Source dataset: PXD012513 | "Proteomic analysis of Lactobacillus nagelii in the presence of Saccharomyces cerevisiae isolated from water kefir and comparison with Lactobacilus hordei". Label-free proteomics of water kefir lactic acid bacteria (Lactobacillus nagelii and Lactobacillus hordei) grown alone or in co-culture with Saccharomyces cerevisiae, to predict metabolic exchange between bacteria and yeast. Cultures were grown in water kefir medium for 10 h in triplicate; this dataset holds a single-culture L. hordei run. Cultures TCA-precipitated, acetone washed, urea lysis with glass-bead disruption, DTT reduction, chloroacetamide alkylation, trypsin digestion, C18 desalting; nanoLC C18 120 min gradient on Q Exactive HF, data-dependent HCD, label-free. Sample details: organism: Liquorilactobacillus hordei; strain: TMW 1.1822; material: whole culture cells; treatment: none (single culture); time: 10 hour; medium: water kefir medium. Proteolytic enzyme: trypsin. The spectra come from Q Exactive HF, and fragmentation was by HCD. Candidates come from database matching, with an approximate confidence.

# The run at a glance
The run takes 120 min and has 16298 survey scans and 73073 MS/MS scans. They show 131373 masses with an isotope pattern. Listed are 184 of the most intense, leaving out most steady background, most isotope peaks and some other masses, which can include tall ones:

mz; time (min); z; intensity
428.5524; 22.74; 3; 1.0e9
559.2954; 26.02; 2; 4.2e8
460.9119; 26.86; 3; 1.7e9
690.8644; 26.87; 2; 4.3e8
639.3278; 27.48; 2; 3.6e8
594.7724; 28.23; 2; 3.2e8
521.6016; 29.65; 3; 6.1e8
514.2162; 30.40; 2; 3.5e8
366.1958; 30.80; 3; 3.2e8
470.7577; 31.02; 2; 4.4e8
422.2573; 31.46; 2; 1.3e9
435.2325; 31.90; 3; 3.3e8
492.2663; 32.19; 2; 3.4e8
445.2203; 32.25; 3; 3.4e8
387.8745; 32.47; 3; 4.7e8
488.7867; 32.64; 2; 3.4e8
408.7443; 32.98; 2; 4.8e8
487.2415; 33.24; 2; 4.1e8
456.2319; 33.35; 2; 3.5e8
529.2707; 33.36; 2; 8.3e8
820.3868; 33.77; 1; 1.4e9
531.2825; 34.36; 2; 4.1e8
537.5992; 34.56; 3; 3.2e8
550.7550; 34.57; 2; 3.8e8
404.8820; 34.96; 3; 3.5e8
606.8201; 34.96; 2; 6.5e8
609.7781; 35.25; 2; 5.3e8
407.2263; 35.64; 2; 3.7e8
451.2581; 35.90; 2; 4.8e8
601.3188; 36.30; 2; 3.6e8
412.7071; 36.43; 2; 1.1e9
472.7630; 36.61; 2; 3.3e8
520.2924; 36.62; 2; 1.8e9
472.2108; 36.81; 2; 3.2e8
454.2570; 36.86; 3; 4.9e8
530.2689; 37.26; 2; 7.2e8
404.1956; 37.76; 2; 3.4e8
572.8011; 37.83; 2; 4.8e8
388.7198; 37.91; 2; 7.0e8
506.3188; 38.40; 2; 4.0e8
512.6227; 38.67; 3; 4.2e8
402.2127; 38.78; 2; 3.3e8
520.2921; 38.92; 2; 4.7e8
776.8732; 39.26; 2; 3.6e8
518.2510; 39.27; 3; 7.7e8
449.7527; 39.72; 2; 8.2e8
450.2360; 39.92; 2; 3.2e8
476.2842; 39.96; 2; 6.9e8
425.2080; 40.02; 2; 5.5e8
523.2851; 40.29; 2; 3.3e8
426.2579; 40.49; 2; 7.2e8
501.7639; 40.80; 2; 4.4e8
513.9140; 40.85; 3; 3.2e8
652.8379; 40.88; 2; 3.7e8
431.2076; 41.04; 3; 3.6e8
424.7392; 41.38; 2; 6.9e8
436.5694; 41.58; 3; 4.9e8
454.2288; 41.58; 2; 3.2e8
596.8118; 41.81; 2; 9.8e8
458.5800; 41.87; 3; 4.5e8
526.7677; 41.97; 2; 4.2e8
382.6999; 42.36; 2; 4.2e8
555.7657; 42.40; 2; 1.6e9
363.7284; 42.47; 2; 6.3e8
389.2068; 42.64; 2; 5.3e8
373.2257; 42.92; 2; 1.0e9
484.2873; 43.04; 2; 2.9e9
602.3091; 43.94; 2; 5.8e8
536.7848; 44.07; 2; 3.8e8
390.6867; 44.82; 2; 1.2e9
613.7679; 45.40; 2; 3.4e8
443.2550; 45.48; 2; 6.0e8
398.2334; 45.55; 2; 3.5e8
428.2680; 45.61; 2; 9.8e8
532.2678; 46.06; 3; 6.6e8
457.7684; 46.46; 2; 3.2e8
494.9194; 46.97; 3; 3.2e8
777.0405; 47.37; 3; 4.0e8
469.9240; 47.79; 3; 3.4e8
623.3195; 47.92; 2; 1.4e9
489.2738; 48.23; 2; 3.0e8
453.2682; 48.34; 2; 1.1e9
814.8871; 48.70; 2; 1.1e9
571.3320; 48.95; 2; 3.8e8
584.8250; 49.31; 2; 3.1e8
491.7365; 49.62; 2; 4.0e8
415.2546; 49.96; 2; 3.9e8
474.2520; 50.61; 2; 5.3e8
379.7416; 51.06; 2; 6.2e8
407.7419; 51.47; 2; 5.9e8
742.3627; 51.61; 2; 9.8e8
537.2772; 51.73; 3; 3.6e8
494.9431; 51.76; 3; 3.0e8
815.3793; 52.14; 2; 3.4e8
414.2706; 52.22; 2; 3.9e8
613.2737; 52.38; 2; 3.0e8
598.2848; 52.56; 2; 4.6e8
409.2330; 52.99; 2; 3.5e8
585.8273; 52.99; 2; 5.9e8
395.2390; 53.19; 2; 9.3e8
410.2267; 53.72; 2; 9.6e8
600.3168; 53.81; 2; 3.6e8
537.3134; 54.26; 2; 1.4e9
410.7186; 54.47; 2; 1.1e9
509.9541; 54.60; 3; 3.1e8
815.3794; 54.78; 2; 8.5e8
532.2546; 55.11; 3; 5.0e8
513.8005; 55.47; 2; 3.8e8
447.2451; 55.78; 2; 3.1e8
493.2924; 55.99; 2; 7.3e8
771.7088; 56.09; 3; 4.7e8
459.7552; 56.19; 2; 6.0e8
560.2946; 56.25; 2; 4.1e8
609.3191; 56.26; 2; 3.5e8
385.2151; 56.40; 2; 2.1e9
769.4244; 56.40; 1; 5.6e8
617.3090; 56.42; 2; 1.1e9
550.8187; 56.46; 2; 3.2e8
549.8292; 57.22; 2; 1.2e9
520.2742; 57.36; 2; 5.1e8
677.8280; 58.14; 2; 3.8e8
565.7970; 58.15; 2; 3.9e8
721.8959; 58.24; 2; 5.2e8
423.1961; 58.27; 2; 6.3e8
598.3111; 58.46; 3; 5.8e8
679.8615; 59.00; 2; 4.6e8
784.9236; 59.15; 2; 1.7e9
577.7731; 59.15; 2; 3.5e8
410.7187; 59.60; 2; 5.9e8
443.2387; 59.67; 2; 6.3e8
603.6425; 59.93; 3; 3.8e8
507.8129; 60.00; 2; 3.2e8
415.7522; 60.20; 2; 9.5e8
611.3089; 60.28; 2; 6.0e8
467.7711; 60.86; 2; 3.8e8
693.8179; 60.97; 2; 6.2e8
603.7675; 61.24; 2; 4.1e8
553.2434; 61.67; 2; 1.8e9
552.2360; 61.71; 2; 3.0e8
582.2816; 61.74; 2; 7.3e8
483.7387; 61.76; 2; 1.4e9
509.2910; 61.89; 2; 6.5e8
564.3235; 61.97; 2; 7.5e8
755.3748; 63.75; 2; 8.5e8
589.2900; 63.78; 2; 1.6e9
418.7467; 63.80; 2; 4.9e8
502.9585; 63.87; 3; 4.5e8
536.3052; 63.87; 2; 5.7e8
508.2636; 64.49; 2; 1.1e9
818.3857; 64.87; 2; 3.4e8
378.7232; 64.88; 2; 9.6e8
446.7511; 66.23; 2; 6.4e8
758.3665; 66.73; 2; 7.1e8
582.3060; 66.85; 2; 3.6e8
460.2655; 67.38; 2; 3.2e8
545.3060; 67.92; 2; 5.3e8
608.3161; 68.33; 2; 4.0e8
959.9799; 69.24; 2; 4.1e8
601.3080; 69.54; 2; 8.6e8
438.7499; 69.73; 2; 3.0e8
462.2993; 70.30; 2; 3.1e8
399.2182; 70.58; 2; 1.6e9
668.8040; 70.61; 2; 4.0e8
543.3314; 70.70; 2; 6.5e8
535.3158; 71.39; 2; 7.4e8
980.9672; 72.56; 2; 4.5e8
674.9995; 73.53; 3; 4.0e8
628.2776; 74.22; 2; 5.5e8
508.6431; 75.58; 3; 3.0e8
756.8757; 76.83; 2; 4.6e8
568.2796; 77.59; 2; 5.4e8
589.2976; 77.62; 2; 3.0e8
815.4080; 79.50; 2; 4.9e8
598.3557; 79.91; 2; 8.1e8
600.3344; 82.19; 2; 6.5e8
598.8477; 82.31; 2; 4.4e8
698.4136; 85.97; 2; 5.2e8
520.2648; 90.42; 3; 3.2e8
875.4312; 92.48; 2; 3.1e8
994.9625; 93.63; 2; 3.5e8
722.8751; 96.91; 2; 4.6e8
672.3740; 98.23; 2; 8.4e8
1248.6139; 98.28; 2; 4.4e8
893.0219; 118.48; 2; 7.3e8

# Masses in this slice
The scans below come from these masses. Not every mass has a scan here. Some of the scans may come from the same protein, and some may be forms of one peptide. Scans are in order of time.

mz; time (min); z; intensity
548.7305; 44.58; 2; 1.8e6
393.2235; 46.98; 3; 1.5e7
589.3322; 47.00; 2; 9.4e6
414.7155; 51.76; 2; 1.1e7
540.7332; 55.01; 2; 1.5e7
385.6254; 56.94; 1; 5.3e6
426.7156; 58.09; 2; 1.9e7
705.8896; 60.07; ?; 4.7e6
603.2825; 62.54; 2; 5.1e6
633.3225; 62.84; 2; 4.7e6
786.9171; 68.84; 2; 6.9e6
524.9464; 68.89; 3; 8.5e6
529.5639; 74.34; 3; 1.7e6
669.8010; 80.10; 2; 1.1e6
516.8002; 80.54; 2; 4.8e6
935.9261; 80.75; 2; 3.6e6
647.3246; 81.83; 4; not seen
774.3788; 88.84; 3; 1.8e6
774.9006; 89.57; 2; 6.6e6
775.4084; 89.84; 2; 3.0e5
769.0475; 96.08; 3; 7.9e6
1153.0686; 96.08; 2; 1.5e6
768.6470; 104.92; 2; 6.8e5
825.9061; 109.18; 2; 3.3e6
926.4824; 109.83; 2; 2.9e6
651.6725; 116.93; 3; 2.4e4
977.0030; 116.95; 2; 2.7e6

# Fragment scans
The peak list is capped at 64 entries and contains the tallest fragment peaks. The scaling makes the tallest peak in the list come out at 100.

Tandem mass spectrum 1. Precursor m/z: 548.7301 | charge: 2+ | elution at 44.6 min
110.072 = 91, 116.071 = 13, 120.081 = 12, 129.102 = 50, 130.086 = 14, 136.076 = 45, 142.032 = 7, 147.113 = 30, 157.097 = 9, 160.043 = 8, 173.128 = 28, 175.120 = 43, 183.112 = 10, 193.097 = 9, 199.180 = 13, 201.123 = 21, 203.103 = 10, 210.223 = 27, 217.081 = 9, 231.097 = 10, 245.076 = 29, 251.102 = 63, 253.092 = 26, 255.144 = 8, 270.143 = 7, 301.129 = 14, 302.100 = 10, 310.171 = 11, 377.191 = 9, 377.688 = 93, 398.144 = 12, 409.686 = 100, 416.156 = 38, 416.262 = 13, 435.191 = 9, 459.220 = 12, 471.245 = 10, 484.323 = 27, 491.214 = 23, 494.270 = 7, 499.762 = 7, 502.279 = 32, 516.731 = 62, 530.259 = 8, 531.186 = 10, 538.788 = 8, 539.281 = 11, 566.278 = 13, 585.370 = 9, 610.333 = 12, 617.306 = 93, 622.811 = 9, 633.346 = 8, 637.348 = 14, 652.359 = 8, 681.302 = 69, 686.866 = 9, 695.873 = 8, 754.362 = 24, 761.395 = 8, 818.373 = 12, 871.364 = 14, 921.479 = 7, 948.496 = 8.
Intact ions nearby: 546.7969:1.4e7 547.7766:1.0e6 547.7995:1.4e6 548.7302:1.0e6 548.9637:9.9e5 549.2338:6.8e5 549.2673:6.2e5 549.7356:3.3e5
Marked peaks: 175.120 (y1) | 566.278 (y4) | 681.302 (y5) | 818.373 (y6) | 409.686 (y6++) | 491.214 (y7++) | 416.156 (b3) | 531.186 (b4) | 502.279 (y4-CH4SO) | 617.306 (y5-CH4SO) | 754.362 (y6-CH4SO) | 377.688 (y6-CH4SO++) | 459.220 (y7-CH4SO++) | 398.144 (b3-H2O) | 251.102 (a2) | 516.731 (precursor-CH4SO++) | 110.072 (immonium H) | 136.076 (immonium Y)
Top hit: DYHDMIM[Oxidation]R 55% or DYHDM[Oxidation]IMR 40%
From: Oligopeptidase F (BSQ49_00910, A0A3S6QM91, Liquorilactobacillus hordei)

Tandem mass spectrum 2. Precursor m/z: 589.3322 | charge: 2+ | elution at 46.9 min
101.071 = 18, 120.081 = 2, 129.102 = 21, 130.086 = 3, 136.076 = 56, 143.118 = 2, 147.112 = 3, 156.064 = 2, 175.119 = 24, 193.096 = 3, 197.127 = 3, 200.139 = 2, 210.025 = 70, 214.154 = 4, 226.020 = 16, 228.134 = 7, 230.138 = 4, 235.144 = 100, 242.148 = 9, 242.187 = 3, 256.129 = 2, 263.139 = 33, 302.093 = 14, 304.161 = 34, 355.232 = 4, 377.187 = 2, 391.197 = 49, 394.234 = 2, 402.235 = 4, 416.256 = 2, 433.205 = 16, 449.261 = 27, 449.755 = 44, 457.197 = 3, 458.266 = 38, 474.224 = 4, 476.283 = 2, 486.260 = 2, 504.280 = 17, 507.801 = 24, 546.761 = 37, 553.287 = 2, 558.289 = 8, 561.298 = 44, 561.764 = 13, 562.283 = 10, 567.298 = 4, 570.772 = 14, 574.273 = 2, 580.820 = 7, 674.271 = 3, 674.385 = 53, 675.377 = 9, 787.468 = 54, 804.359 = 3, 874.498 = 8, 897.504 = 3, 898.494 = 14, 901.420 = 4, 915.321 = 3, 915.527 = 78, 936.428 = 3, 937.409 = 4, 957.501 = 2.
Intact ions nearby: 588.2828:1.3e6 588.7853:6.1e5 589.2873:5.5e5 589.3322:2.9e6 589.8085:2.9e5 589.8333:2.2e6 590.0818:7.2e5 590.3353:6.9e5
Marked peaks: 175.119 (y1) | 304.161 (y2) | 433.205 (y3) | 561.298 (y4) | 674.385 (y5) | 787.468 (y6) | 394.234 (y6++) | 915.527 (y7) | 458.266 (y7++) | 507.801 (y8++) | 263.139 (b2) | 391.197 (b3) | 504.280 (b4) | 874.498 (b7) | 897.504 (y7-H2O) | 898.494 (y7-NH3) | 449.261 (y7-H2O++) | 449.755 (y7-NH3++) | 235.144 (a2) | 476.283 (a4) | 580.820 (precursor-NH3++) | 200.139 (int VQ-CO) | 214.154 (int QL-CO) | 228.134 (int VQ) | 242.148 (int QL) | 242.187 (int IK) | 355.232 (int QLI) | 101.071 (immonium Q) | 136.076 (immonium Y)
Top hit: YVQLIKEER 99%
From: Oligopeptidase F (BSQ49_00910, A0A3S6QM91, Liquorilactobacillus hordei)

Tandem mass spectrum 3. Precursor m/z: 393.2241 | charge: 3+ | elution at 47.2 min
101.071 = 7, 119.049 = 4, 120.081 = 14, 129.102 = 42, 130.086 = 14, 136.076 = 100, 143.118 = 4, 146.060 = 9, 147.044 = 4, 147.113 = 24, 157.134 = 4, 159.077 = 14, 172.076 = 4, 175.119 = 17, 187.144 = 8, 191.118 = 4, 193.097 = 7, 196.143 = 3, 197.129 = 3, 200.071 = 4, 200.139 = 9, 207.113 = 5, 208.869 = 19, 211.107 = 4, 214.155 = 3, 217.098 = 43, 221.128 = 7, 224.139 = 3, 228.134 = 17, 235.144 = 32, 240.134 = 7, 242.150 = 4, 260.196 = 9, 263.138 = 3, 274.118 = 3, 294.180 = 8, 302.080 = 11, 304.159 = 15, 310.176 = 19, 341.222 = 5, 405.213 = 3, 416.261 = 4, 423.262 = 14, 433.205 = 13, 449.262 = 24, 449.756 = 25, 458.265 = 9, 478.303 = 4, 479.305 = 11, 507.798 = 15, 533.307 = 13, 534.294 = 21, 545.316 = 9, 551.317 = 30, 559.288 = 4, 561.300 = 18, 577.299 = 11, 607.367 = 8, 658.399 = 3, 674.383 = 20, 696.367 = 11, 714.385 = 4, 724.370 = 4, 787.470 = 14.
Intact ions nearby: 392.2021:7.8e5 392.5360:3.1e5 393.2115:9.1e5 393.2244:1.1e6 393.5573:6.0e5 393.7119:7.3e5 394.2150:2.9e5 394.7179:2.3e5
The same neutral mass as scan 2, in a different charge state and at about the same time. Shared peaks include that scan's y1, y2, y3, y4, y5, y6, y7++ and y8++.
Marked peaks: 175.119 (y1) | 304.159 (y2) | 433.205 (y3) | 561.300 (y4) | 674.383 (y5) | 787.470 (y6) | 458.265 (y7++) | 507.798 (y8++) | 263.138 (b2) | 449.262 (y7-H2O++) | 449.756 (y7-NH3++) | 235.144 (a2) | 101.071 (immonium Q) | 136.076 (immonium Y)
Top hit: YVQLIKEER 99%
From: Oligopeptidase F (BSQ49_00910, A0A3S6QM91, Liquorilactobacillus hordei)

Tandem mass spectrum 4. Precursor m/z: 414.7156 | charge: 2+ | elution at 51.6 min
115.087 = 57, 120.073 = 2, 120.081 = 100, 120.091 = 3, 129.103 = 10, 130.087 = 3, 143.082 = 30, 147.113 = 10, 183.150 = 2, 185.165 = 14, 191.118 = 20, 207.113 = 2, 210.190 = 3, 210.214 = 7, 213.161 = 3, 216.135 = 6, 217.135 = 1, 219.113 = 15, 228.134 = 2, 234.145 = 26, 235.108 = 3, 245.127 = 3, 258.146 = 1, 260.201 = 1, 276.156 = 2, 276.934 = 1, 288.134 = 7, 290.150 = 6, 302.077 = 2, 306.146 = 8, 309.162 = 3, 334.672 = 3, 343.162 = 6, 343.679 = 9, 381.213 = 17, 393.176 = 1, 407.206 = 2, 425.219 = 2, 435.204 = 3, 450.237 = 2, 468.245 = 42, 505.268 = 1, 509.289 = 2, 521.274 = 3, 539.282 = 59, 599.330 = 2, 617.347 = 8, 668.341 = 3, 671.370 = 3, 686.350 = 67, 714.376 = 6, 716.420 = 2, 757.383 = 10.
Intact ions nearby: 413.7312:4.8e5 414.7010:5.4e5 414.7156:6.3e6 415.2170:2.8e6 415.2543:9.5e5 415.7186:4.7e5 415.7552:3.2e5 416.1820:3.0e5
Marked peaks: 147.113 (y1) | 234.145 (y2) | 381.213 (y3) | 468.245 (y4) | 539.282 (y5) | 686.350 (y6) | 343.679 (y6++) | 757.383 (y7) | 143.082 (b2) | 290.150 (b3) | 129.103 (y1-H2O) | 130.087 (y1-NH3) | 216.135 (y2-H2O) | 450.237 (y4-H2O) | 521.274 (y5-H2O) | 668.341 (y6-H2O) | 334.672 (y6-H2O++) | 115.087 (a2) | 191.118 (int AF-CO) | 207.113 (int SF-CO) | 219.113 (int AF) | 235.108 (int SF) | 288.134 (int FAS-H2O) | 306.146 (int FAS) | 393.176 (int ASFS) | 120.081 (immonium F)
Top hit: AAFASFSK 99%
From: Oligopeptidase F (BSQ49_00910, A0A3S6QM91, Liquorilactobacillus hordei)

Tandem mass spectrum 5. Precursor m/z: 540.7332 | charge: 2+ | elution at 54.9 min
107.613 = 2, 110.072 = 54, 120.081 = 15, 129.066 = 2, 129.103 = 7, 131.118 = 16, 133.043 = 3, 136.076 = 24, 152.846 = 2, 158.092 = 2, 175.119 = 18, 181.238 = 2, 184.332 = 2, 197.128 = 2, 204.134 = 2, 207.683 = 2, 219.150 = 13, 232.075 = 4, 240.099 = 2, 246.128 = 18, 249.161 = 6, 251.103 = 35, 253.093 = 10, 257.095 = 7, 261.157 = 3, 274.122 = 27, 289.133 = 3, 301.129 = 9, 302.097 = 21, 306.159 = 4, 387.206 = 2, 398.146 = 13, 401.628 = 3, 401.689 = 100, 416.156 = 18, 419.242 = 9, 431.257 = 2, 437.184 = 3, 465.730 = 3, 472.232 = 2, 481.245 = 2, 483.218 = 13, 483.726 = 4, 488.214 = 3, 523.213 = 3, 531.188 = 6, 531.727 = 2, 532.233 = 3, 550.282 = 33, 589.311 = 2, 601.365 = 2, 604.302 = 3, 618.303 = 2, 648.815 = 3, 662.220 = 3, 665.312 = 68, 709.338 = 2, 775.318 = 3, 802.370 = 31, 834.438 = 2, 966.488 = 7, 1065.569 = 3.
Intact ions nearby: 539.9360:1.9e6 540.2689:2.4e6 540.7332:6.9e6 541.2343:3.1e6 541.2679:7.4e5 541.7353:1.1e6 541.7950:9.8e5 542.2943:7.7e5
Marked peaks: 175.119 (y1) | 306.159 (y2) | 419.242 (y3) | 550.282 (y4) | 665.312 (y5) | 802.370 (y6) | 401.689 (y6++) | 483.218 (y7++) | 416.156 (b3) | 531.188 (b4) | 662.220 (b5) | 775.318 (b6) | 158.092 (y1-NH3) | 289.133 (y2-NH3) | 398.146 (b3-H2O) | 251.103 (a2) | 531.727 (precursor-H2O++) | 253.093 (int HD) | 301.129 (int YH) | 110.072 (immonium H) | 136.076 (immonium Y) | 532.233 (precursor-H2O++ M+1)
Top hit: DYHDMIMR 99%
From: Oligopeptidase F (BSQ49_00910, A0A3S6QM91, Liquorilactobacillus hordei)

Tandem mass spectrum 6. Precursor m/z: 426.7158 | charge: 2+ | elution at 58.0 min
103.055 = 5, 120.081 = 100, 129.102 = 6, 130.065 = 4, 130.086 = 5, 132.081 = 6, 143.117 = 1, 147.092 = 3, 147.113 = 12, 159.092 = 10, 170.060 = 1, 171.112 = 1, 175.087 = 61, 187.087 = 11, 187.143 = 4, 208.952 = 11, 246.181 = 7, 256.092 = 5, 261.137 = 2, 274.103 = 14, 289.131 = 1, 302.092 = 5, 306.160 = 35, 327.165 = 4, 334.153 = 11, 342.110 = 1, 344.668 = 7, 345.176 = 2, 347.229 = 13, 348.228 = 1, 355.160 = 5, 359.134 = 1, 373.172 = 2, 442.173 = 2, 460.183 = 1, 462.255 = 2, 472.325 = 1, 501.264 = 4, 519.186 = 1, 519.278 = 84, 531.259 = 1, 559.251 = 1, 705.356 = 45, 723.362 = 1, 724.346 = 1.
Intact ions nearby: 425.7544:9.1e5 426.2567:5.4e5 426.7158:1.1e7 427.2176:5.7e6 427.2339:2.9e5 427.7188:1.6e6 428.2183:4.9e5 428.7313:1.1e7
Marked peaks: 147.113 (y1) | 246.181 (y2) | 347.229 (y3) | 462.255 (y4) | 519.278 (y5) | 705.356 (y6) | 334.153 (b2) | 129.102 (y1-H2O) | 130.086 (y1-NH3) | 501.264 (y5-H2O) | 344.668 (y6-NH3++) | 306.160 (a2) | 256.092 (int GDT-H2O) | 274.103 (int GDT) | 359.134 (int WGD) | 373.172 (int GDTV) | 460.183 (int WGDT) | 120.081 (immonium F) | 159.092 (immonium W)
Top hit: FWGDTVK 99%
From: Oligopeptidase F (BSQ49_00910, A0A3S6QM91, Liquorilactobacillus hordei)

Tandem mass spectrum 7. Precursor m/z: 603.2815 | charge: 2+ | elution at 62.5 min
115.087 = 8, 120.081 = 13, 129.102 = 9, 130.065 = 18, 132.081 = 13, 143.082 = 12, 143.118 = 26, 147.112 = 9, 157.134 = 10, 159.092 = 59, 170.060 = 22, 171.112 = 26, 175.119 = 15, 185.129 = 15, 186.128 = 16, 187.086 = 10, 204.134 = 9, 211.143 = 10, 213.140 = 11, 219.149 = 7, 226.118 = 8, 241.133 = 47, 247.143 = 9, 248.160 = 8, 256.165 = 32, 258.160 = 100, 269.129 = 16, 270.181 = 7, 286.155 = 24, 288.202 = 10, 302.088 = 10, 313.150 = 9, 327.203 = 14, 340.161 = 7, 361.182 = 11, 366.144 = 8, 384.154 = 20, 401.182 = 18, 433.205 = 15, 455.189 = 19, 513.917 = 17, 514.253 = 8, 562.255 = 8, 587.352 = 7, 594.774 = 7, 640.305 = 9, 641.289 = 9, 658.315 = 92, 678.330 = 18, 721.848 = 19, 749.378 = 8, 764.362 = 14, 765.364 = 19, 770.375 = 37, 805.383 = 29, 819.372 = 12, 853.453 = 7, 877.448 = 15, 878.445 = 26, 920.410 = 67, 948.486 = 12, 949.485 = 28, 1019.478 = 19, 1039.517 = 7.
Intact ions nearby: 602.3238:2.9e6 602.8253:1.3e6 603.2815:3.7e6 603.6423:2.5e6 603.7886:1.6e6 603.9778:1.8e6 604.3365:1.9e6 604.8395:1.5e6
Marked peaks: 147.112 (y1) | 204.134 (y2) | 433.205 (y4) | 658.315 (y6) | 805.383 (y7) | 920.410 (y8) | 1019.478 (y9) | 286.155 (b2) | 401.182 (b3) | 129.102 (y1-H2O) | 640.305 (y6-H2O) | 641.289 (y6-NH3) | 258.160 (a2) | 594.774 (precursor-NH3++) | 340.161 (int PQN) | 455.189 (int PQND) | 120.081 (immonium F) | 159.092 (immonium W)
Top hit: WVDFPQNDGK 99%
From: Oligopeptidase F (BSQ49_00910, A0A3S6QM91, Liquorilactobacillus hordei)
Apparently also in the isolation window: AALALNC[Carbamidomethyl]EITK (2+), giving 143.082 (b2) | 248.160 (y2) | 256.165 (b3) | 327.203 (b4) | 764.362 (y6) | 877.448 (y7) | 948.486 (y8)

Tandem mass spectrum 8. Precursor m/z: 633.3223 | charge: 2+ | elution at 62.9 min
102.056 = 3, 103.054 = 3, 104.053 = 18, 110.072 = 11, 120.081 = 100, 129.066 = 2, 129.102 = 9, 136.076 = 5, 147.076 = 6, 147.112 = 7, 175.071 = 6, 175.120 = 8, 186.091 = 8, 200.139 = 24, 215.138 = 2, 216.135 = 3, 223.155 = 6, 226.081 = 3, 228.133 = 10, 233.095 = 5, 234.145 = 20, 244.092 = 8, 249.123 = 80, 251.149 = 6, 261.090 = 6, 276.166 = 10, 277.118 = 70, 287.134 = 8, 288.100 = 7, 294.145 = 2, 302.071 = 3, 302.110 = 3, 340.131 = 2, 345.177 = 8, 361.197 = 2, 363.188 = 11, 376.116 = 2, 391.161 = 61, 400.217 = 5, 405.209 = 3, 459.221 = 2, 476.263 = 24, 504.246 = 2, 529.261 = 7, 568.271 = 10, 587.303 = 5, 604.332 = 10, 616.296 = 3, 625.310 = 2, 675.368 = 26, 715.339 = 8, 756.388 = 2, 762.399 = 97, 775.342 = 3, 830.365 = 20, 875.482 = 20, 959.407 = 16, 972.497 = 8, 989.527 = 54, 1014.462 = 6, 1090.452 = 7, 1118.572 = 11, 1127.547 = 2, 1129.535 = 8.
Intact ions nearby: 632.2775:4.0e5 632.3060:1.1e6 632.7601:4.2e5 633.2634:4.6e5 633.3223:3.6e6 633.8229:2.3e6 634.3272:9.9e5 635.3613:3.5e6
Marked peaks: 147.112 (y1) | 234.145 (y2) | 363.188 (y3) | 604.332 (y5) | 675.368 (y6) | 762.399 (y7) | 875.482 (y8) | 989.527 (y9) | 1118.572 (y10) | 277.118 (b2) | 391.161 (b3) | 504.246 (b4) | 129.102 (y1-H2O) | 216.135 (y2-H2O) | 345.177 (y3-H2O) | 587.303 (y5-NH3) | 972.497 (y9-NH3) | 249.123 (a2) | 200.139 (int NI-CO) | 226.081 (int EN-H2O) | 228.133 (int NI) | 244.092 (int EN) | 287.134 (int SAQ) | 400.217 (int ISAQ) | 102.056 (immonium E) | 120.081 (immonium F)
Top hit: FENISAQLESK 99%
From: Oligopeptidase F (BSQ49_00910, A0A3S6QM91, Liquorilactobacillus hordei)

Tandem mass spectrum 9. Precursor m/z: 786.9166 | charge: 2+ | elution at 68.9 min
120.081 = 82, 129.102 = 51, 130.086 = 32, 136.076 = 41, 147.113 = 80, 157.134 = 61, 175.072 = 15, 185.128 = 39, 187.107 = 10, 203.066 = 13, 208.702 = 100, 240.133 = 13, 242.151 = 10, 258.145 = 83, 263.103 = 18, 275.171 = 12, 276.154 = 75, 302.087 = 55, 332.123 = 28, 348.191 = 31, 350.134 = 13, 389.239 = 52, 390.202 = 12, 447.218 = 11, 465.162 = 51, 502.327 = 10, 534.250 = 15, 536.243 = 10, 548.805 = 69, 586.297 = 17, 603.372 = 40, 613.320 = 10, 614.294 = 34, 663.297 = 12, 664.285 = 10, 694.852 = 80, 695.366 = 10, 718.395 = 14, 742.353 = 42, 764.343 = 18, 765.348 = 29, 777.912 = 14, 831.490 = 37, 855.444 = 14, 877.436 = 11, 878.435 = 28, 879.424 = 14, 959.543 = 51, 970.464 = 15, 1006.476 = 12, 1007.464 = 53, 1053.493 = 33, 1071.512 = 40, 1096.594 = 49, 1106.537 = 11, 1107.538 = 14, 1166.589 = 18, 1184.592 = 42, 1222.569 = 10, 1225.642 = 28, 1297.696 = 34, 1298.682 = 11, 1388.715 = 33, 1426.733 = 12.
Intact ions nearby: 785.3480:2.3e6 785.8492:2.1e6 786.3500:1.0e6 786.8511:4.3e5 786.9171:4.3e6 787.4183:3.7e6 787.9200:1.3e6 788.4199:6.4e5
Marked peaks: 147.113 (y1) | 276.154 (y2) | 389.239 (y3) | 502.327 (y4) | 603.372 (y5) | 718.395 (y6) | 831.490 (y7) | 959.543 (y8) | 1096.594 (y9) | 548.805 (y9++) | 1225.642 (y10) | 613.320 (y10++) | 1388.715 (y11) | 694.852 (y11++) | 185.128 (b2) | 348.191 (b3) | 614.294 (b5) | 742.353 (b6) | 855.444 (b7) | 970.464 (b8) | 1071.512 (b9) | 1184.592 (b10) | 1297.696 (b11) | 1426.733 (b12) | 129.102 (y1-H2O) | 130.086 (y1-NH3) | 258.145 (y2-H2O) | 1053.493 (b9-H2O) | 1166.589 (b10-H2O) | 157.134 (a2) | 586.297 (a5) | 777.912 (precursor-H2O++) | 242.151 (int QI) | 136.076 (immonium Y)
Top hit: AIYEHQIDTIIEK 99%
From: Oligopeptidase F (BSQ49_00910, A0A3S6QM91, Liquorilactobacillus hordei)
Apparently also in the isolation window: DSFDVELTESGDQK (2+), giving 203.066 (b2) | 275.171 (y2) | 350.134 (b3) | 390.202 (y3) | 447.218 (y4) | 465.162 (b4) | 534.250 (y5) | 663.297 (y6) | 764.343 (y7) | 1006.476 (y9)

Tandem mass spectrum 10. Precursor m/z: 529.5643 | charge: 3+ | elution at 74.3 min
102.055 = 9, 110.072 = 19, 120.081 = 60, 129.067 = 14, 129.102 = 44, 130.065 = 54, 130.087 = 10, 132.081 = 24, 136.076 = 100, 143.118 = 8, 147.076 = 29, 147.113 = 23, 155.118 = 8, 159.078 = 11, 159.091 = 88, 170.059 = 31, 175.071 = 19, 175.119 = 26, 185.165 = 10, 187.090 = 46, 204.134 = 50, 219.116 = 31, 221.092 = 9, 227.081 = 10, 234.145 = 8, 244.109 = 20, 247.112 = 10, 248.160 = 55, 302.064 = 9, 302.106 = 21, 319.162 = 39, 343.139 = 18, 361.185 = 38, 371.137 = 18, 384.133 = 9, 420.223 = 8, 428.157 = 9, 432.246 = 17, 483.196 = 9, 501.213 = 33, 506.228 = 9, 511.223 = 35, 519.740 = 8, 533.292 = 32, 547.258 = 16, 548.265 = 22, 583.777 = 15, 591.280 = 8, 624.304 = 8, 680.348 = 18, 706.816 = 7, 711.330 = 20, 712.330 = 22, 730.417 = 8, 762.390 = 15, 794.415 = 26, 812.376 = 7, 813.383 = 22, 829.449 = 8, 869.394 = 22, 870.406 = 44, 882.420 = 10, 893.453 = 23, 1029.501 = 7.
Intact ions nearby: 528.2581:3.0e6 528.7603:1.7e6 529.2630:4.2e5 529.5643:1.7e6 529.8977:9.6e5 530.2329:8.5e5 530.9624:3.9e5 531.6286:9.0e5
Marked peaks: 147.113 (y1) | 204.134 (y2) | 319.162 (y3) | 432.246 (y4) | 533.292 (y5) | 882.420 (y8) | 583.777 (y10++) | 706.816 (y12++) | 175.071 (b2) | 129.102 (y1-H2O) | 130.087 (y1-NH3) | 147.076 (a2) | 384.133 (int DMH) | 110.072 (immonium H) | 120.081 (immonium F)
Top hit: SSDMHFDSFTIDGK 99%
From: Oligopeptidase F (BSQ49_00910, A0A3S6QM91, Liquorilactobacillus hordei)

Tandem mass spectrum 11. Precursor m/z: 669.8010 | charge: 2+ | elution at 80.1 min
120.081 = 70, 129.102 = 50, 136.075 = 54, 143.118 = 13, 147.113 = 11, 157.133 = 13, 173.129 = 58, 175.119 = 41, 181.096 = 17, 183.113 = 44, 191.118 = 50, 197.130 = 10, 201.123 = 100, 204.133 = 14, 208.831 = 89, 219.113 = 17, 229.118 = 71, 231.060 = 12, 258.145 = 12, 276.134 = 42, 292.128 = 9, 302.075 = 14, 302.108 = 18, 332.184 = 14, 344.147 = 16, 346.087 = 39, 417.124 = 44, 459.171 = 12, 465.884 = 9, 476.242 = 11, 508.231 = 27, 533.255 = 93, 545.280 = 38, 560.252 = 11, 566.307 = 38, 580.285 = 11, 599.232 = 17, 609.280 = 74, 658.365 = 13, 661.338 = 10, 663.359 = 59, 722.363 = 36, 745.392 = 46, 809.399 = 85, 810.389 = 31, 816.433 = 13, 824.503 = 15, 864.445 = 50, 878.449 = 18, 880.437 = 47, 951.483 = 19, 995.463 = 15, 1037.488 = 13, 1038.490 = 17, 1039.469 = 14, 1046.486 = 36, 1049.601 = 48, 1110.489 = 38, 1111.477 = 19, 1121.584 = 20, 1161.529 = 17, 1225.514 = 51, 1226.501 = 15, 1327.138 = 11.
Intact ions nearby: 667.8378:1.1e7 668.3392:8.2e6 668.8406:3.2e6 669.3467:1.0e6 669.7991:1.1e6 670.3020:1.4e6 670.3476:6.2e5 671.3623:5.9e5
Marked peaks: 175.119 (y1) | 508.231 (y3) | 609.280 (y4) | 722.363 (y5) | 809.399 (y6) | 880.437 (y7) | 995.463 (y8) | 1110.489 (y9) | 1225.514 (y10) | 229.118 (b2) | 344.147 (b3) | 459.171 (b4) | 545.280 (y4-CH4SO) | 658.365 (y5-CH4SO) | 816.433 (y7-CH4SO) | 1046.486 (y9-CH4SO) | 599.232 (b6-H2O) | 201.123 (a2) | 346.087 (int DDD) | 417.124 (int DDDA)
Top hit: IDDDASLTWM[Oxidation]R 98%
From: Oligopeptidase F (BSQ49_00910, A0A3S6QM91, Liquorilactobacillus hordei)
Apparently also in the isolation window: AFGLSPEYLSQK (2+), giving 147.113 (y1) | 219.113 (b2) | 276.134 (b3) | 864.445 (y7) | 951.483 (y8) | 1121.584 (y10)

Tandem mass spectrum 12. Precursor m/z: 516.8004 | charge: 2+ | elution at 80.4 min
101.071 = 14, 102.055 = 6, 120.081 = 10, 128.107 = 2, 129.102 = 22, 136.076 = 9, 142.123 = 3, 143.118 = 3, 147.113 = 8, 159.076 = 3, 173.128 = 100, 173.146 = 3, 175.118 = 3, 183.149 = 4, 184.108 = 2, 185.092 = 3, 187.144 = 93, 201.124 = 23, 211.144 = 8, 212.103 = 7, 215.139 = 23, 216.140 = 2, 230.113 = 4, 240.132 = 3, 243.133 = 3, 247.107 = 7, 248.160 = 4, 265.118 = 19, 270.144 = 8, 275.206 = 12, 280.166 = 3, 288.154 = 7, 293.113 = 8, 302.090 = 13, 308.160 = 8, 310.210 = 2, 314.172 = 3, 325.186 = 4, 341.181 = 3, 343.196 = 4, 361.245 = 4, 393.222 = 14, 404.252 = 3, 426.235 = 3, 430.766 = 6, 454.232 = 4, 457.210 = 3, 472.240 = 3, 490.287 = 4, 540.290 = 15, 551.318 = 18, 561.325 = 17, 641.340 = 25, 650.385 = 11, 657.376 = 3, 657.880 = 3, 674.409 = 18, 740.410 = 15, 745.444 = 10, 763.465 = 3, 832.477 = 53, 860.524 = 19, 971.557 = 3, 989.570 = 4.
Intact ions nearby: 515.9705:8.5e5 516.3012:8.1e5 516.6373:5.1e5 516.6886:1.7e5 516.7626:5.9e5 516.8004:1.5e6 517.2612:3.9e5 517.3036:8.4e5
Marked peaks: 147.113 (y1) | 248.160 (y2) | 361.245 (y3) | 490.287 (y4) | 561.325 (y5) | 674.409 (y6) | 745.444 (y7) | 832.477 (y8) | 201.124 (b2) | 288.154 (b3) | 129.102 (y1-H2O) | 657.376 (y6-NH3) | 270.144 (b3-H2O) | 341.181 (b4-H2O) | 173.128 (a2) | 314.172 (int LAE) | 102.055 (immonium E)
Top hit: SLSALAELTK 99%
From: Oligopeptidase F (BSQ49_00910, A0A3S6QM91, Liquorilactobacillus hordei)
Apparently also in the isolation window: TLQTIEPLVFEKK (3+), giving 215.139 (b2) | 275.206 (y2) | 343.196 (b3) | 404.252 (y3) | 551.318 (y4) | 650.385 (y5) | 860.524 (y7) | 989.570 (y8)

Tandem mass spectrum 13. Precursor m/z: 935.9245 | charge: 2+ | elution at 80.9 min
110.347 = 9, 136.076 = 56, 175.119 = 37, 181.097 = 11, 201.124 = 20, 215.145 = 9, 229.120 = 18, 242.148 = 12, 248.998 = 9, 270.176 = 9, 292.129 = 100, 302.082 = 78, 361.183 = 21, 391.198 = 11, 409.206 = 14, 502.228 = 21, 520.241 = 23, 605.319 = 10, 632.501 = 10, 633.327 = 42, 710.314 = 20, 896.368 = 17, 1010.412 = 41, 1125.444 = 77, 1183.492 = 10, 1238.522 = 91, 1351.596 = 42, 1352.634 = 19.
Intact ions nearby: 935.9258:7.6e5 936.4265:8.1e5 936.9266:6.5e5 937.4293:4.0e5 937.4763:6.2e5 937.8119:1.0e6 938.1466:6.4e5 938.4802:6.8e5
Marked peaks: 175.119 (y1) | 361.183 (y3) | 710.314 (y6) | 896.368 (y8) | 1010.412 (y9) | 1125.444 (y10) | 1238.522 (y11) | 1351.596 (y12) | 229.120 (b2) | 520.241 (b4) | 633.327 (b5) | 502.228 (b4-H2O) | 201.124 (a2) | 242.148 (int QL) | 292.129 (int YQ) | 391.198 (int VYQ) | 136.076 (immonium Y)
Top hit: EVYQLIDNGESFDADR 99%
From: Oligopeptidase F (BSQ49_00910, A0A3S6QM91, Liquorilactobacillus hordei)

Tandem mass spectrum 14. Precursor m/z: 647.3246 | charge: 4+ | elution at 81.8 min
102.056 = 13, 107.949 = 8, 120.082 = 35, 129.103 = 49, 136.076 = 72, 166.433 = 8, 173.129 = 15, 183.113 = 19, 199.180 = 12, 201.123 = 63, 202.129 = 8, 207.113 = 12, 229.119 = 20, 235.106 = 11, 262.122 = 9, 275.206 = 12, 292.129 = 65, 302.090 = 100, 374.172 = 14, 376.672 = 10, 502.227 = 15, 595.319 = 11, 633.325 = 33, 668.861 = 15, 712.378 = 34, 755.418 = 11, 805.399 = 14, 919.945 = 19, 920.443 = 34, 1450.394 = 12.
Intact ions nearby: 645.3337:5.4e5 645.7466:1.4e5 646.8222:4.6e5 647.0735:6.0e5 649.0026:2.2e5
Marked peaks: 275.206 (y2) | 595.319 (y10++) | 668.861 (y11++) | 712.378 (y12++) | 805.399 (y14++) | 919.945 (y16++) | 229.119 (b2) | 633.325 (b5) | 129.103 (y1-H2O) | 374.172 (b3-H2O) | 502.227 (b4-H2O) | 102.056 (a1) | 201.123 (a2) | 207.113 (int SF-CO) | 235.106 (int SF) | 292.129 (int YQ) | 120.082 (immonium F) | 136.076 (immonium Y) | 920.443 (y16++ M+1)
Top hit: EVYQLIDNGESFDADRLC[Carbamidomethyl]AIKK picked at isotope +2 85% or anything else 15%
From: Oligopeptidase F (BSQ49_00910, A0A3S6QM91, Liquorilactobacillus hordei)

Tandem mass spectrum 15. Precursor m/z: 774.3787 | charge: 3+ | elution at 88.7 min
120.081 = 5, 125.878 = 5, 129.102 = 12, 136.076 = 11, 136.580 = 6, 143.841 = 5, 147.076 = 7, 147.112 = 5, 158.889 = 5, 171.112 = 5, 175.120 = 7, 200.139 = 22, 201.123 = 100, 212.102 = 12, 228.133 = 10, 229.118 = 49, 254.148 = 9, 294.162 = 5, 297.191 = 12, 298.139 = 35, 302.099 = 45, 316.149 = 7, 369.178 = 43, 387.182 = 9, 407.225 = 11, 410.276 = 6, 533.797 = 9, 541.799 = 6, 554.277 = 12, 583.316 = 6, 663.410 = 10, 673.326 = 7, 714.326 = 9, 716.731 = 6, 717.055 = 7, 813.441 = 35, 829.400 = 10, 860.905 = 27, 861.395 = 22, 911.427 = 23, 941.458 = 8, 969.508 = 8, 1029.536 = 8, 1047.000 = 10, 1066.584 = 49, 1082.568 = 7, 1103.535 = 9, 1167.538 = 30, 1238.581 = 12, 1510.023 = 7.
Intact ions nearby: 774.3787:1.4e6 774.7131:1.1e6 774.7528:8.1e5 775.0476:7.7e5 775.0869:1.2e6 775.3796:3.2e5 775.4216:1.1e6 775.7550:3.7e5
Marked peaks: 175.120 (y1) | 714.326 (y5) | 941.458 (y7) | 1167.538 (y9) | 1238.581 (y10) | 860.905 (y14++) | 911.427 (y15++) | 1047.000 (y18++) | 1103.535 (y19++) | 229.118 (b2) | 316.149 (b3) | 387.182 (b4) | 298.139 (b3-H2O) | 369.178 (b4-H2O) | 583.316 (b6-H2O) | 201.123 (a2) | 200.139 (int NI-CO) | 228.133 (int NI) | 120.081 (immonium F) | 136.076 (immonium Y)
Top hit: DLSALTPTFHAPENIYTQM[Oxidation]R 99%
From: Oligopeptidase F (BSQ49_00910, A0A3S6QM91, Liquorilactobacillus hordei)

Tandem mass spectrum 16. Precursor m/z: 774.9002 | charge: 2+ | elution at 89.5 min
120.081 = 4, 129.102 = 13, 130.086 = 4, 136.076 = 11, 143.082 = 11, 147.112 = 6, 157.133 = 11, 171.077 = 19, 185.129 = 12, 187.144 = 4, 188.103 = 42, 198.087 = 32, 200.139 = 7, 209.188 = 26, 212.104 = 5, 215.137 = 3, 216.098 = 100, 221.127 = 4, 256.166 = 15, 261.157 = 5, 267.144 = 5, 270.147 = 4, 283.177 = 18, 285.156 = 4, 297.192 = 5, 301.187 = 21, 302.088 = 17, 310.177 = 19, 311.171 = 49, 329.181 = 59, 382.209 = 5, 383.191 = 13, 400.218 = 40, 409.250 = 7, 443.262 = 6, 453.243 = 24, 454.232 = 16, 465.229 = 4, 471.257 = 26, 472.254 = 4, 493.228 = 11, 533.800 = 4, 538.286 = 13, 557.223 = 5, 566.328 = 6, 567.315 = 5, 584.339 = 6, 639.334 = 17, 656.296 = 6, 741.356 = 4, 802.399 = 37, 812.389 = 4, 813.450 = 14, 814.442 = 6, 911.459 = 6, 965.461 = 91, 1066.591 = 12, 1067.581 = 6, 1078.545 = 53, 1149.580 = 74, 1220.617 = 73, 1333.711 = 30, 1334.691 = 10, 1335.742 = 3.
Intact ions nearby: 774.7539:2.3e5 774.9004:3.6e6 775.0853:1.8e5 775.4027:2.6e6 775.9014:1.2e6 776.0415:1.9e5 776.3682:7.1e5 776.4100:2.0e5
Marked peaks: 147.112 (y1) | 310.177 (y2) | 538.286 (y4) | 639.334 (y5) | 802.399 (y6) | 965.461 (y7) | 1078.545 (y8) | 1149.580 (y9) | 1220.617 (y10) | 1333.711 (y11) | 216.098 (b2) | 329.181 (b3) | 400.218 (b4) | 471.257 (b5) | 584.339 (b6) | 129.102 (y1-H2O) | 130.086 (y1-NH3) | 198.087 (b2-H2O) | 311.171 (b3-H2O) | 382.209 (b4-H2O) | 383.191 (b4-NH3) | 453.243 (b5-H2O) | 454.232 (b5-NH3) | 566.328 (b6-H2O) | 567.315 (b6-NH3) | 188.103 (a2) | 301.187 (a3) | 443.262 (a5) | 143.082 (int AA) | 157.133 (int LA-CO) | 185.129 (int LA) | 187.144 (int TL-CO) | 215.137 (int TL) | 256.166 (int LAA) | 493.228 (int YTEV) | 557.223 (int YYTE) | 136.076 (immonium Y)
Top hit: NTLAAIYYTEVYK 99%
From: Oligopeptidase F (BSQ49_00910, A0A3S6QM91, Liquorilactobacillus hordei)

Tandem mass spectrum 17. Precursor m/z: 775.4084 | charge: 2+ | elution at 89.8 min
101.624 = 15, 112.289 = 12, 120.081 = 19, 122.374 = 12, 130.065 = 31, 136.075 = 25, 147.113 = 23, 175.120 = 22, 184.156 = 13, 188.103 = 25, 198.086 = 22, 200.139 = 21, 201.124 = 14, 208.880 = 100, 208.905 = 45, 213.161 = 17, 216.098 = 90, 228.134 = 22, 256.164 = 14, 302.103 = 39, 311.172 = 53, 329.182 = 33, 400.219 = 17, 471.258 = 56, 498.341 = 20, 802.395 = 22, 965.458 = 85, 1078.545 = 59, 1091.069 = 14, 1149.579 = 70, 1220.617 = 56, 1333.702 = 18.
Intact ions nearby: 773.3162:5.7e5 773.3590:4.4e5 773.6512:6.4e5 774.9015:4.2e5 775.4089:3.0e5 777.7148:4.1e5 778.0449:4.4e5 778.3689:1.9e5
Marked peaks: 147.113 (y1) | 802.395 (y6) | 965.458 (y7) | 1078.545 (y8) | 1149.579 (y9) | 1220.617 (y10) | 1333.702 (y11) | 216.098 (b2) | 329.182 (b3) | 400.219 (b4) | 471.258 (b5) | 198.086 (b2-H2O) | 311.172 (b3-H2O) | 188.103 (a2) | 256.164 (int LAA) | 136.075 (immonium Y)
Top hit: NTLAAIYYTEVYK picked at isotope +1 90%
From: Oligopeptidase F (BSQ49_00910, A0A3S6QM91, Liquorilactobacillus hordei)

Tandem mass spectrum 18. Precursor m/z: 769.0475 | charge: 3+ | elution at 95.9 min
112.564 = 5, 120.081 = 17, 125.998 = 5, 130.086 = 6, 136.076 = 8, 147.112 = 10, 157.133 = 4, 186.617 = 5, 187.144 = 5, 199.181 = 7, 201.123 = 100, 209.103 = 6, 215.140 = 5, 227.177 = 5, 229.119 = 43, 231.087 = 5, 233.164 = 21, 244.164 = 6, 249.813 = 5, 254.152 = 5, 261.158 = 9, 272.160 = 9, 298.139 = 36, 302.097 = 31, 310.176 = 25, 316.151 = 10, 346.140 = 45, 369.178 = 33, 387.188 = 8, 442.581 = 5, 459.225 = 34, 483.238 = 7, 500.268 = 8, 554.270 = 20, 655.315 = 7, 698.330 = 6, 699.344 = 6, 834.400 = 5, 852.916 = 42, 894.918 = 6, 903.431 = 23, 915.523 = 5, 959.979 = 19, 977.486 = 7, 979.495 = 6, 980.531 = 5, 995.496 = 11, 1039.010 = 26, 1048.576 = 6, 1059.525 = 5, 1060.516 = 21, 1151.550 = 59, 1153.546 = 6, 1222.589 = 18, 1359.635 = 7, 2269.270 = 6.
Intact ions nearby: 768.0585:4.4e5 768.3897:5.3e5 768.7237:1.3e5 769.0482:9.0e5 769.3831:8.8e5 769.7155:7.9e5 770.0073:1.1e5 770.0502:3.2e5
Compared with scan 15, the neutral mass is about 15.99 Da lighter. Shared peaks include scan 15's b2, b3 and b4. Shifted by that mass, divided by the ion's charge: that scan's y5 to 698.330, y9 to 1151.550, y10 to 1222.589, y14++ to 852.916, y15++ to 903.431.
Marked peaks: 698.330 (y5) | 1151.550 (y9) | 1222.589 (y10) | 852.916 (y14++) | 903.431 (y15++) | 959.979 (y16++) | 995.496 (y17++) | 1039.010 (y18++) | 229.119 (b2) | 316.151 (b3) | 387.188 (b4) | 500.268 (b5) | 894.918 (y15-NH3++) | 298.139 (b3-H2O) | 369.178 (b4-H2O) | 201.123 (a2) | 187.144 (int LT-CO) | 209.103 (int HA) | 215.140 (int LT) | 254.152 (int LSA-H2O) | 272.160 (int LSA) | 483.238 (int PTFH) | 554.270 (int PTFHA) | 120.081 (immonium F) | 136.076 (immonium Y)
Top hit: DLSALTPTFHAPENIYTQMR 90%
From: Oligopeptidase F (BSQ49_00910, A0A3S6QM91, Liquorilactobacillus hordei)

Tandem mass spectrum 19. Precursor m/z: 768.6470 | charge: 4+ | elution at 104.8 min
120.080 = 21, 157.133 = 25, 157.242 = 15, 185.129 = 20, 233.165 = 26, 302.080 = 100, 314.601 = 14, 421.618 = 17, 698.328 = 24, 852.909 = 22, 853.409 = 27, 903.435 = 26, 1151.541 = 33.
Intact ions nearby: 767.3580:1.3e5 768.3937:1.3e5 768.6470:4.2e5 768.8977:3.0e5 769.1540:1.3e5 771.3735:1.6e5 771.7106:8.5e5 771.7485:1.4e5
Marked peaks: 698.328 (y5) | 1151.541 (y9) | 852.909 (y14++) | 903.435 (y15++) | 185.129 (b2) | 157.133 (a2) | 120.080 (immonium F) | 853.409 (y14++ M+1)
Top hit: LAPNIEKDLSALTPTFHAPENIYTQMR picked at isotope +1 55% or anything else 45%
From: Oligopeptidase F (BSQ49_00910, A0A3S6QM91, Liquorilactobacillus hordei), if the peptide is right

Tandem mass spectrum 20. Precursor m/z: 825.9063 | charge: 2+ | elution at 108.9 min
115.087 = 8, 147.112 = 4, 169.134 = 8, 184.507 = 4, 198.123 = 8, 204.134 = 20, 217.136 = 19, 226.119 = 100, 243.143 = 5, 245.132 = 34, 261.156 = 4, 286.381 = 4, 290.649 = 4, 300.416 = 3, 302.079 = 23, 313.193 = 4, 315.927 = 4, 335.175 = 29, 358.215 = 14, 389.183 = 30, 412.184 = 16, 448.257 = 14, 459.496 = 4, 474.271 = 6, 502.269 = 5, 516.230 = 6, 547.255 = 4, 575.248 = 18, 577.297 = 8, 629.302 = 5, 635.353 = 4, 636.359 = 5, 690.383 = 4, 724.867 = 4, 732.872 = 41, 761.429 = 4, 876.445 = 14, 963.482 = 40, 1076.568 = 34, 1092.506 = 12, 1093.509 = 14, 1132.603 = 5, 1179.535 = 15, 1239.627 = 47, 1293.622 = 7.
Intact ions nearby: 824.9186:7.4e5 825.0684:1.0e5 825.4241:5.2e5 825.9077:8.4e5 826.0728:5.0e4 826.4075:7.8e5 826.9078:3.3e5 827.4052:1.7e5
Marked peaks: 147.112 (y1) | 204.134 (y2) | 335.175 (y3) | 448.257 (y4) | 577.297 (y5) | 690.383 (y6) | 761.429 (y7) | 876.445 (y8) | 963.482 (y9) | 1076.568 (y10) | 1239.627 (y11) | 732.872 (y13++) | 412.184 (b4) | 575.248 (b5) | 198.123 (int PQ-CO) | 217.136 (int IM-CO) | 226.119 (int PQ) | 245.132 (int IM) | 389.183 (int PQY)
Top hit: DAPQYISDAIEIMGK 99%
From: Oligopeptidase F (BSQ49_00910, A0A3S6QM91, Liquorilactobacillus hordei)

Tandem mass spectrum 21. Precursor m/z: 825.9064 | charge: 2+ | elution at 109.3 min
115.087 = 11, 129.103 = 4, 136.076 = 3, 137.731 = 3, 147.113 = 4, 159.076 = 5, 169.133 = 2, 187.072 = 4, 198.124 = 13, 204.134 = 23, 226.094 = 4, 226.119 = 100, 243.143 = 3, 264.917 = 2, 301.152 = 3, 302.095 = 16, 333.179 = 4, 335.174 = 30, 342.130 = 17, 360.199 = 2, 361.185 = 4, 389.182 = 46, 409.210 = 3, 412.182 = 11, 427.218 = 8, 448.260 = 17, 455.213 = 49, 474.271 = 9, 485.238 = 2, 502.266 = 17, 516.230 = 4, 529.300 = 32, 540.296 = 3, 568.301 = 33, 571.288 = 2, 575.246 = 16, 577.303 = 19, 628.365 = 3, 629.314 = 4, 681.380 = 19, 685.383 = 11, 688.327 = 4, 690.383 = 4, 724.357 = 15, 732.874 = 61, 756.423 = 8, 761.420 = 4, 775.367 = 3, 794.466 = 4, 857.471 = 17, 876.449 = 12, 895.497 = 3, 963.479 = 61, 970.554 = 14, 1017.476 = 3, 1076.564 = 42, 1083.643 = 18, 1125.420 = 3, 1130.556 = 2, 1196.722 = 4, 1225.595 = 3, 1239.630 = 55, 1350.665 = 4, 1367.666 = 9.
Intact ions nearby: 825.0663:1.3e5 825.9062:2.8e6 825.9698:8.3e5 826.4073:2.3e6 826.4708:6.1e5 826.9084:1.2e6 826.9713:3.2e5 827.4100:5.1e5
Same precursor as scan 20 and at about the same time. Shared peaks include that scan's y5, y6, y7, y8, y9, y10, y11 and y13++.
Marked peaks: 147.113 (y1) | 204.134 (y2) | 335.174 (y3) | 448.260 (y4) | 577.303 (y5) | 690.383 (y6) | 761.420 (y7) | 876.449 (y8) | 963.479 (y9) | 1076.564 (y10) | 1239.630 (y11) | 732.874 (y13++) | 187.072 (b2) | 412.182 (b4) | 575.246 (b5) | 688.327 (b6) | 775.367 (b7) | 129.103 (y1-H2O) | 1350.665 (y12-NH3) | 724.357 (y13-NH3++) | 159.076 (a2) | 198.124 (int PQ-CO) | 226.119 (int PQ) | 389.182 (int PQY) | 502.266 (int PQYI) | 136.076 (immonium Y)
Top hit: DAPQYISDAIEIMGK 99%
From: Oligopeptidase F (BSQ49_00910, A0A3S6QM91, Liquorilactobacillus hordei)

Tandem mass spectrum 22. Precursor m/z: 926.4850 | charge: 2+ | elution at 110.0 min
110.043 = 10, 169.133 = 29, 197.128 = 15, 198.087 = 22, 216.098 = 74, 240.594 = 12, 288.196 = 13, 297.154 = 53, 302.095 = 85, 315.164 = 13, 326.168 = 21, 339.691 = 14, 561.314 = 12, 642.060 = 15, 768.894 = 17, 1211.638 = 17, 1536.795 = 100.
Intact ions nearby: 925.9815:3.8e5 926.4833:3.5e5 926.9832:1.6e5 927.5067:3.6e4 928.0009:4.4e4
Marked peaks: 1211.638 (y10) | 1536.795 (y13) | 768.894 (y13++) | 216.098 (b2) | 315.164 (b3) | 198.087 (b2-H2O) | 297.154 (b3-H2O) | 169.133 (int VP-CO) | 197.128 (int VP) | 326.168 (int PVE)
Top hit: NTVPVELTWDTSTLFK picked at isotope +1 60% or anything else 40%
From: Oligopeptidase F (BSQ49_00910, A0A3S6QM91, Liquorilactobacillus hordei), if the peptide is right

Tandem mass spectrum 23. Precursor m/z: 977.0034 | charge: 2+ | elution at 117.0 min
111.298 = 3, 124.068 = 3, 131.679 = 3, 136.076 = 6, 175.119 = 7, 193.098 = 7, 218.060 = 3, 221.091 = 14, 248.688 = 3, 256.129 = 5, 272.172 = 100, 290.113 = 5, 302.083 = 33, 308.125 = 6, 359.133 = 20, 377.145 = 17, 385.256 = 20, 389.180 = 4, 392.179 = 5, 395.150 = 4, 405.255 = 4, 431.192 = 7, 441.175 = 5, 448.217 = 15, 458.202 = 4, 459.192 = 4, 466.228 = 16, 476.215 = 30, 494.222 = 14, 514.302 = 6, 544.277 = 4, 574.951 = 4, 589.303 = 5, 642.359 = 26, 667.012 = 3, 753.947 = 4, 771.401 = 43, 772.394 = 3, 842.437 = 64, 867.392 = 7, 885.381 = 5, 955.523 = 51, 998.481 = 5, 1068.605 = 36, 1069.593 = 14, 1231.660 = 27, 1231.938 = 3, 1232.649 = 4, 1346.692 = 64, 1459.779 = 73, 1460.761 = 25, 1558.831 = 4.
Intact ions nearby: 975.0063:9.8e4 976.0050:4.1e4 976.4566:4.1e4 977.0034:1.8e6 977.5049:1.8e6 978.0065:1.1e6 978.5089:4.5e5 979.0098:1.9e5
Marked peaks: 175.119 (y1) | 272.172 (y2) | 385.256 (y3) | 514.302 (y4) | 642.359 (y5) | 771.401 (y6) | 842.437 (y7) | 955.523 (y8) | 1068.605 (y9) | 1231.660 (y10) | 1346.692 (y11) | 1459.779 (y12) | 1558.831 (y13) | 221.091 (b2) | 308.125 (b3) | 395.150 (b4) | 494.222 (b5) | 998.481 (b9) | 290.113 (b3-H2O) | 377.145 (b4-H2O) | 476.215 (b5-H2O) | 589.303 (b6-H2O) | 867.392 (b8-H2O) | 193.098 (a2) | 466.228 (a5) | 392.179 (int IDY) | 136.076 (immonium Y)
Top hit: GYSSVIDYLLAEQEIPR 99%
From: Oligopeptidase F (BSQ49_00910, A0A3S6QM91, Liquorilactobacillus hordei)

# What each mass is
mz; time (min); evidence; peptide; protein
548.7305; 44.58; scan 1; DYHDMIM[Oxidation]R (site uncertain); Oligopeptidase F (A0A3S6QM91)
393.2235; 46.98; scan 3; YVQLIKEER; Oligopeptidase F (A0A3S6QM91)
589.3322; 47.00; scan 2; YVQLIKEER; Oligopeptidase F (A0A3S6QM91)
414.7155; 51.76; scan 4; AAFASFSK; Oligopeptidase F (A0A3S6QM91)
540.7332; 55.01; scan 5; DYHDMIMR; Oligopeptidase F (A0A3S6QM91)
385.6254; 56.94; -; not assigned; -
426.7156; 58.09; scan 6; FWGDTVK; Oligopeptidase F (A0A3S6QM91)
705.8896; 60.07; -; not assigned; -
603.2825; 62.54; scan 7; WVDFPQNDGK; Oligopeptidase F (A0A3S6QM91)
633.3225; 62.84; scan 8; FENISAQLESK; Oligopeptidase F (A0A3S6QM91)
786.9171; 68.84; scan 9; AIYEHQIDTIIEK; Oligopeptidase F (A0A3S6QM91)
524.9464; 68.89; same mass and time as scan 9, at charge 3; AIYEHQIDTIIEK; Oligopeptidase F (A0A3S6QM91)
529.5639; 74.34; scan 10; SSDMHFDSFTIDGK; Oligopeptidase F (A0A3S6QM91)
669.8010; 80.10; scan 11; IDDDASLTWM[Oxidation]R; Oligopeptidase F (A0A3S6QM91)
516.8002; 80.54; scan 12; SLSALAELTK; Oligopeptidase F (A0A3S6QM91)
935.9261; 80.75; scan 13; EVYQLIDNGESFDADR; Oligopeptidase F (A0A3S6QM91)
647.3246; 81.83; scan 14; EVYQLIDNGESFDADRLC[Carbamidomethyl]AIKK picked at isotope +2; Oligopeptidase F (A0A3S6QM91)
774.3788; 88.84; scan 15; DLSALTPTFHAPENIYTQM[Oxidation]R; Oligopeptidase F (A0A3S6QM91)
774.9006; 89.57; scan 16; NTLAAIYYTEVYK; Oligopeptidase F (A0A3S6QM91)
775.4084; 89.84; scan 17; NTLAAIYYTEVYK picked at isotope +1; Oligopeptidase F (A0A3S6QM91)
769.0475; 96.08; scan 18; DLSALTPTFHAPENIYTQMR; Oligopeptidase F (A0A3S6QM91)
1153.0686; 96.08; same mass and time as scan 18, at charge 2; DLSALTPTFHAPENIYTQMR; Oligopeptidase F (A0A3S6QM91)
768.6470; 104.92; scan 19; LAPNIEKDLSALTPTFHAPENIYTQMR picked at isotope +1 (uncertain); Oligopeptidase F (A0A3S6QM91), if the peptide is right
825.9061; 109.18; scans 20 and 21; DAPQYISDAIEIMGK; Oligopeptidase F (A0A3S6QM91)
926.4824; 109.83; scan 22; NTVPVELTWDTSTLFK picked at isotope +1 (uncertain); Oligopeptidase F (A0A3S6QM91), if the peptide is right
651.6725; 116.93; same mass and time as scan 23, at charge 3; GYSSVIDYLLAEQEIPR; Oligopeptidase F (A0A3S6QM91)
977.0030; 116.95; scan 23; GYSSVIDYLLAEQEIPR; Oligopeptidase F (A0A3S6QM91)

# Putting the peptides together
- Scans 1, 2, 3, 4, 5, 6, 7, 8, 9, 10, 11, 12, 13, 14, 15, 16, 17, 18, 20, 21 and 23: 16 peptides of Oligopeptidase F (BSQ49_00910, A0A3S6QM91, Liquorilactobacillus hordei). These scans cover residues 58-67, 96-106, 154-187, 211-218, 225-237, 246-275, 283-291, 317-339, 345-354, 466-487 and 493-510 of its 603 residues. Scans 19 and 22 may belong here too.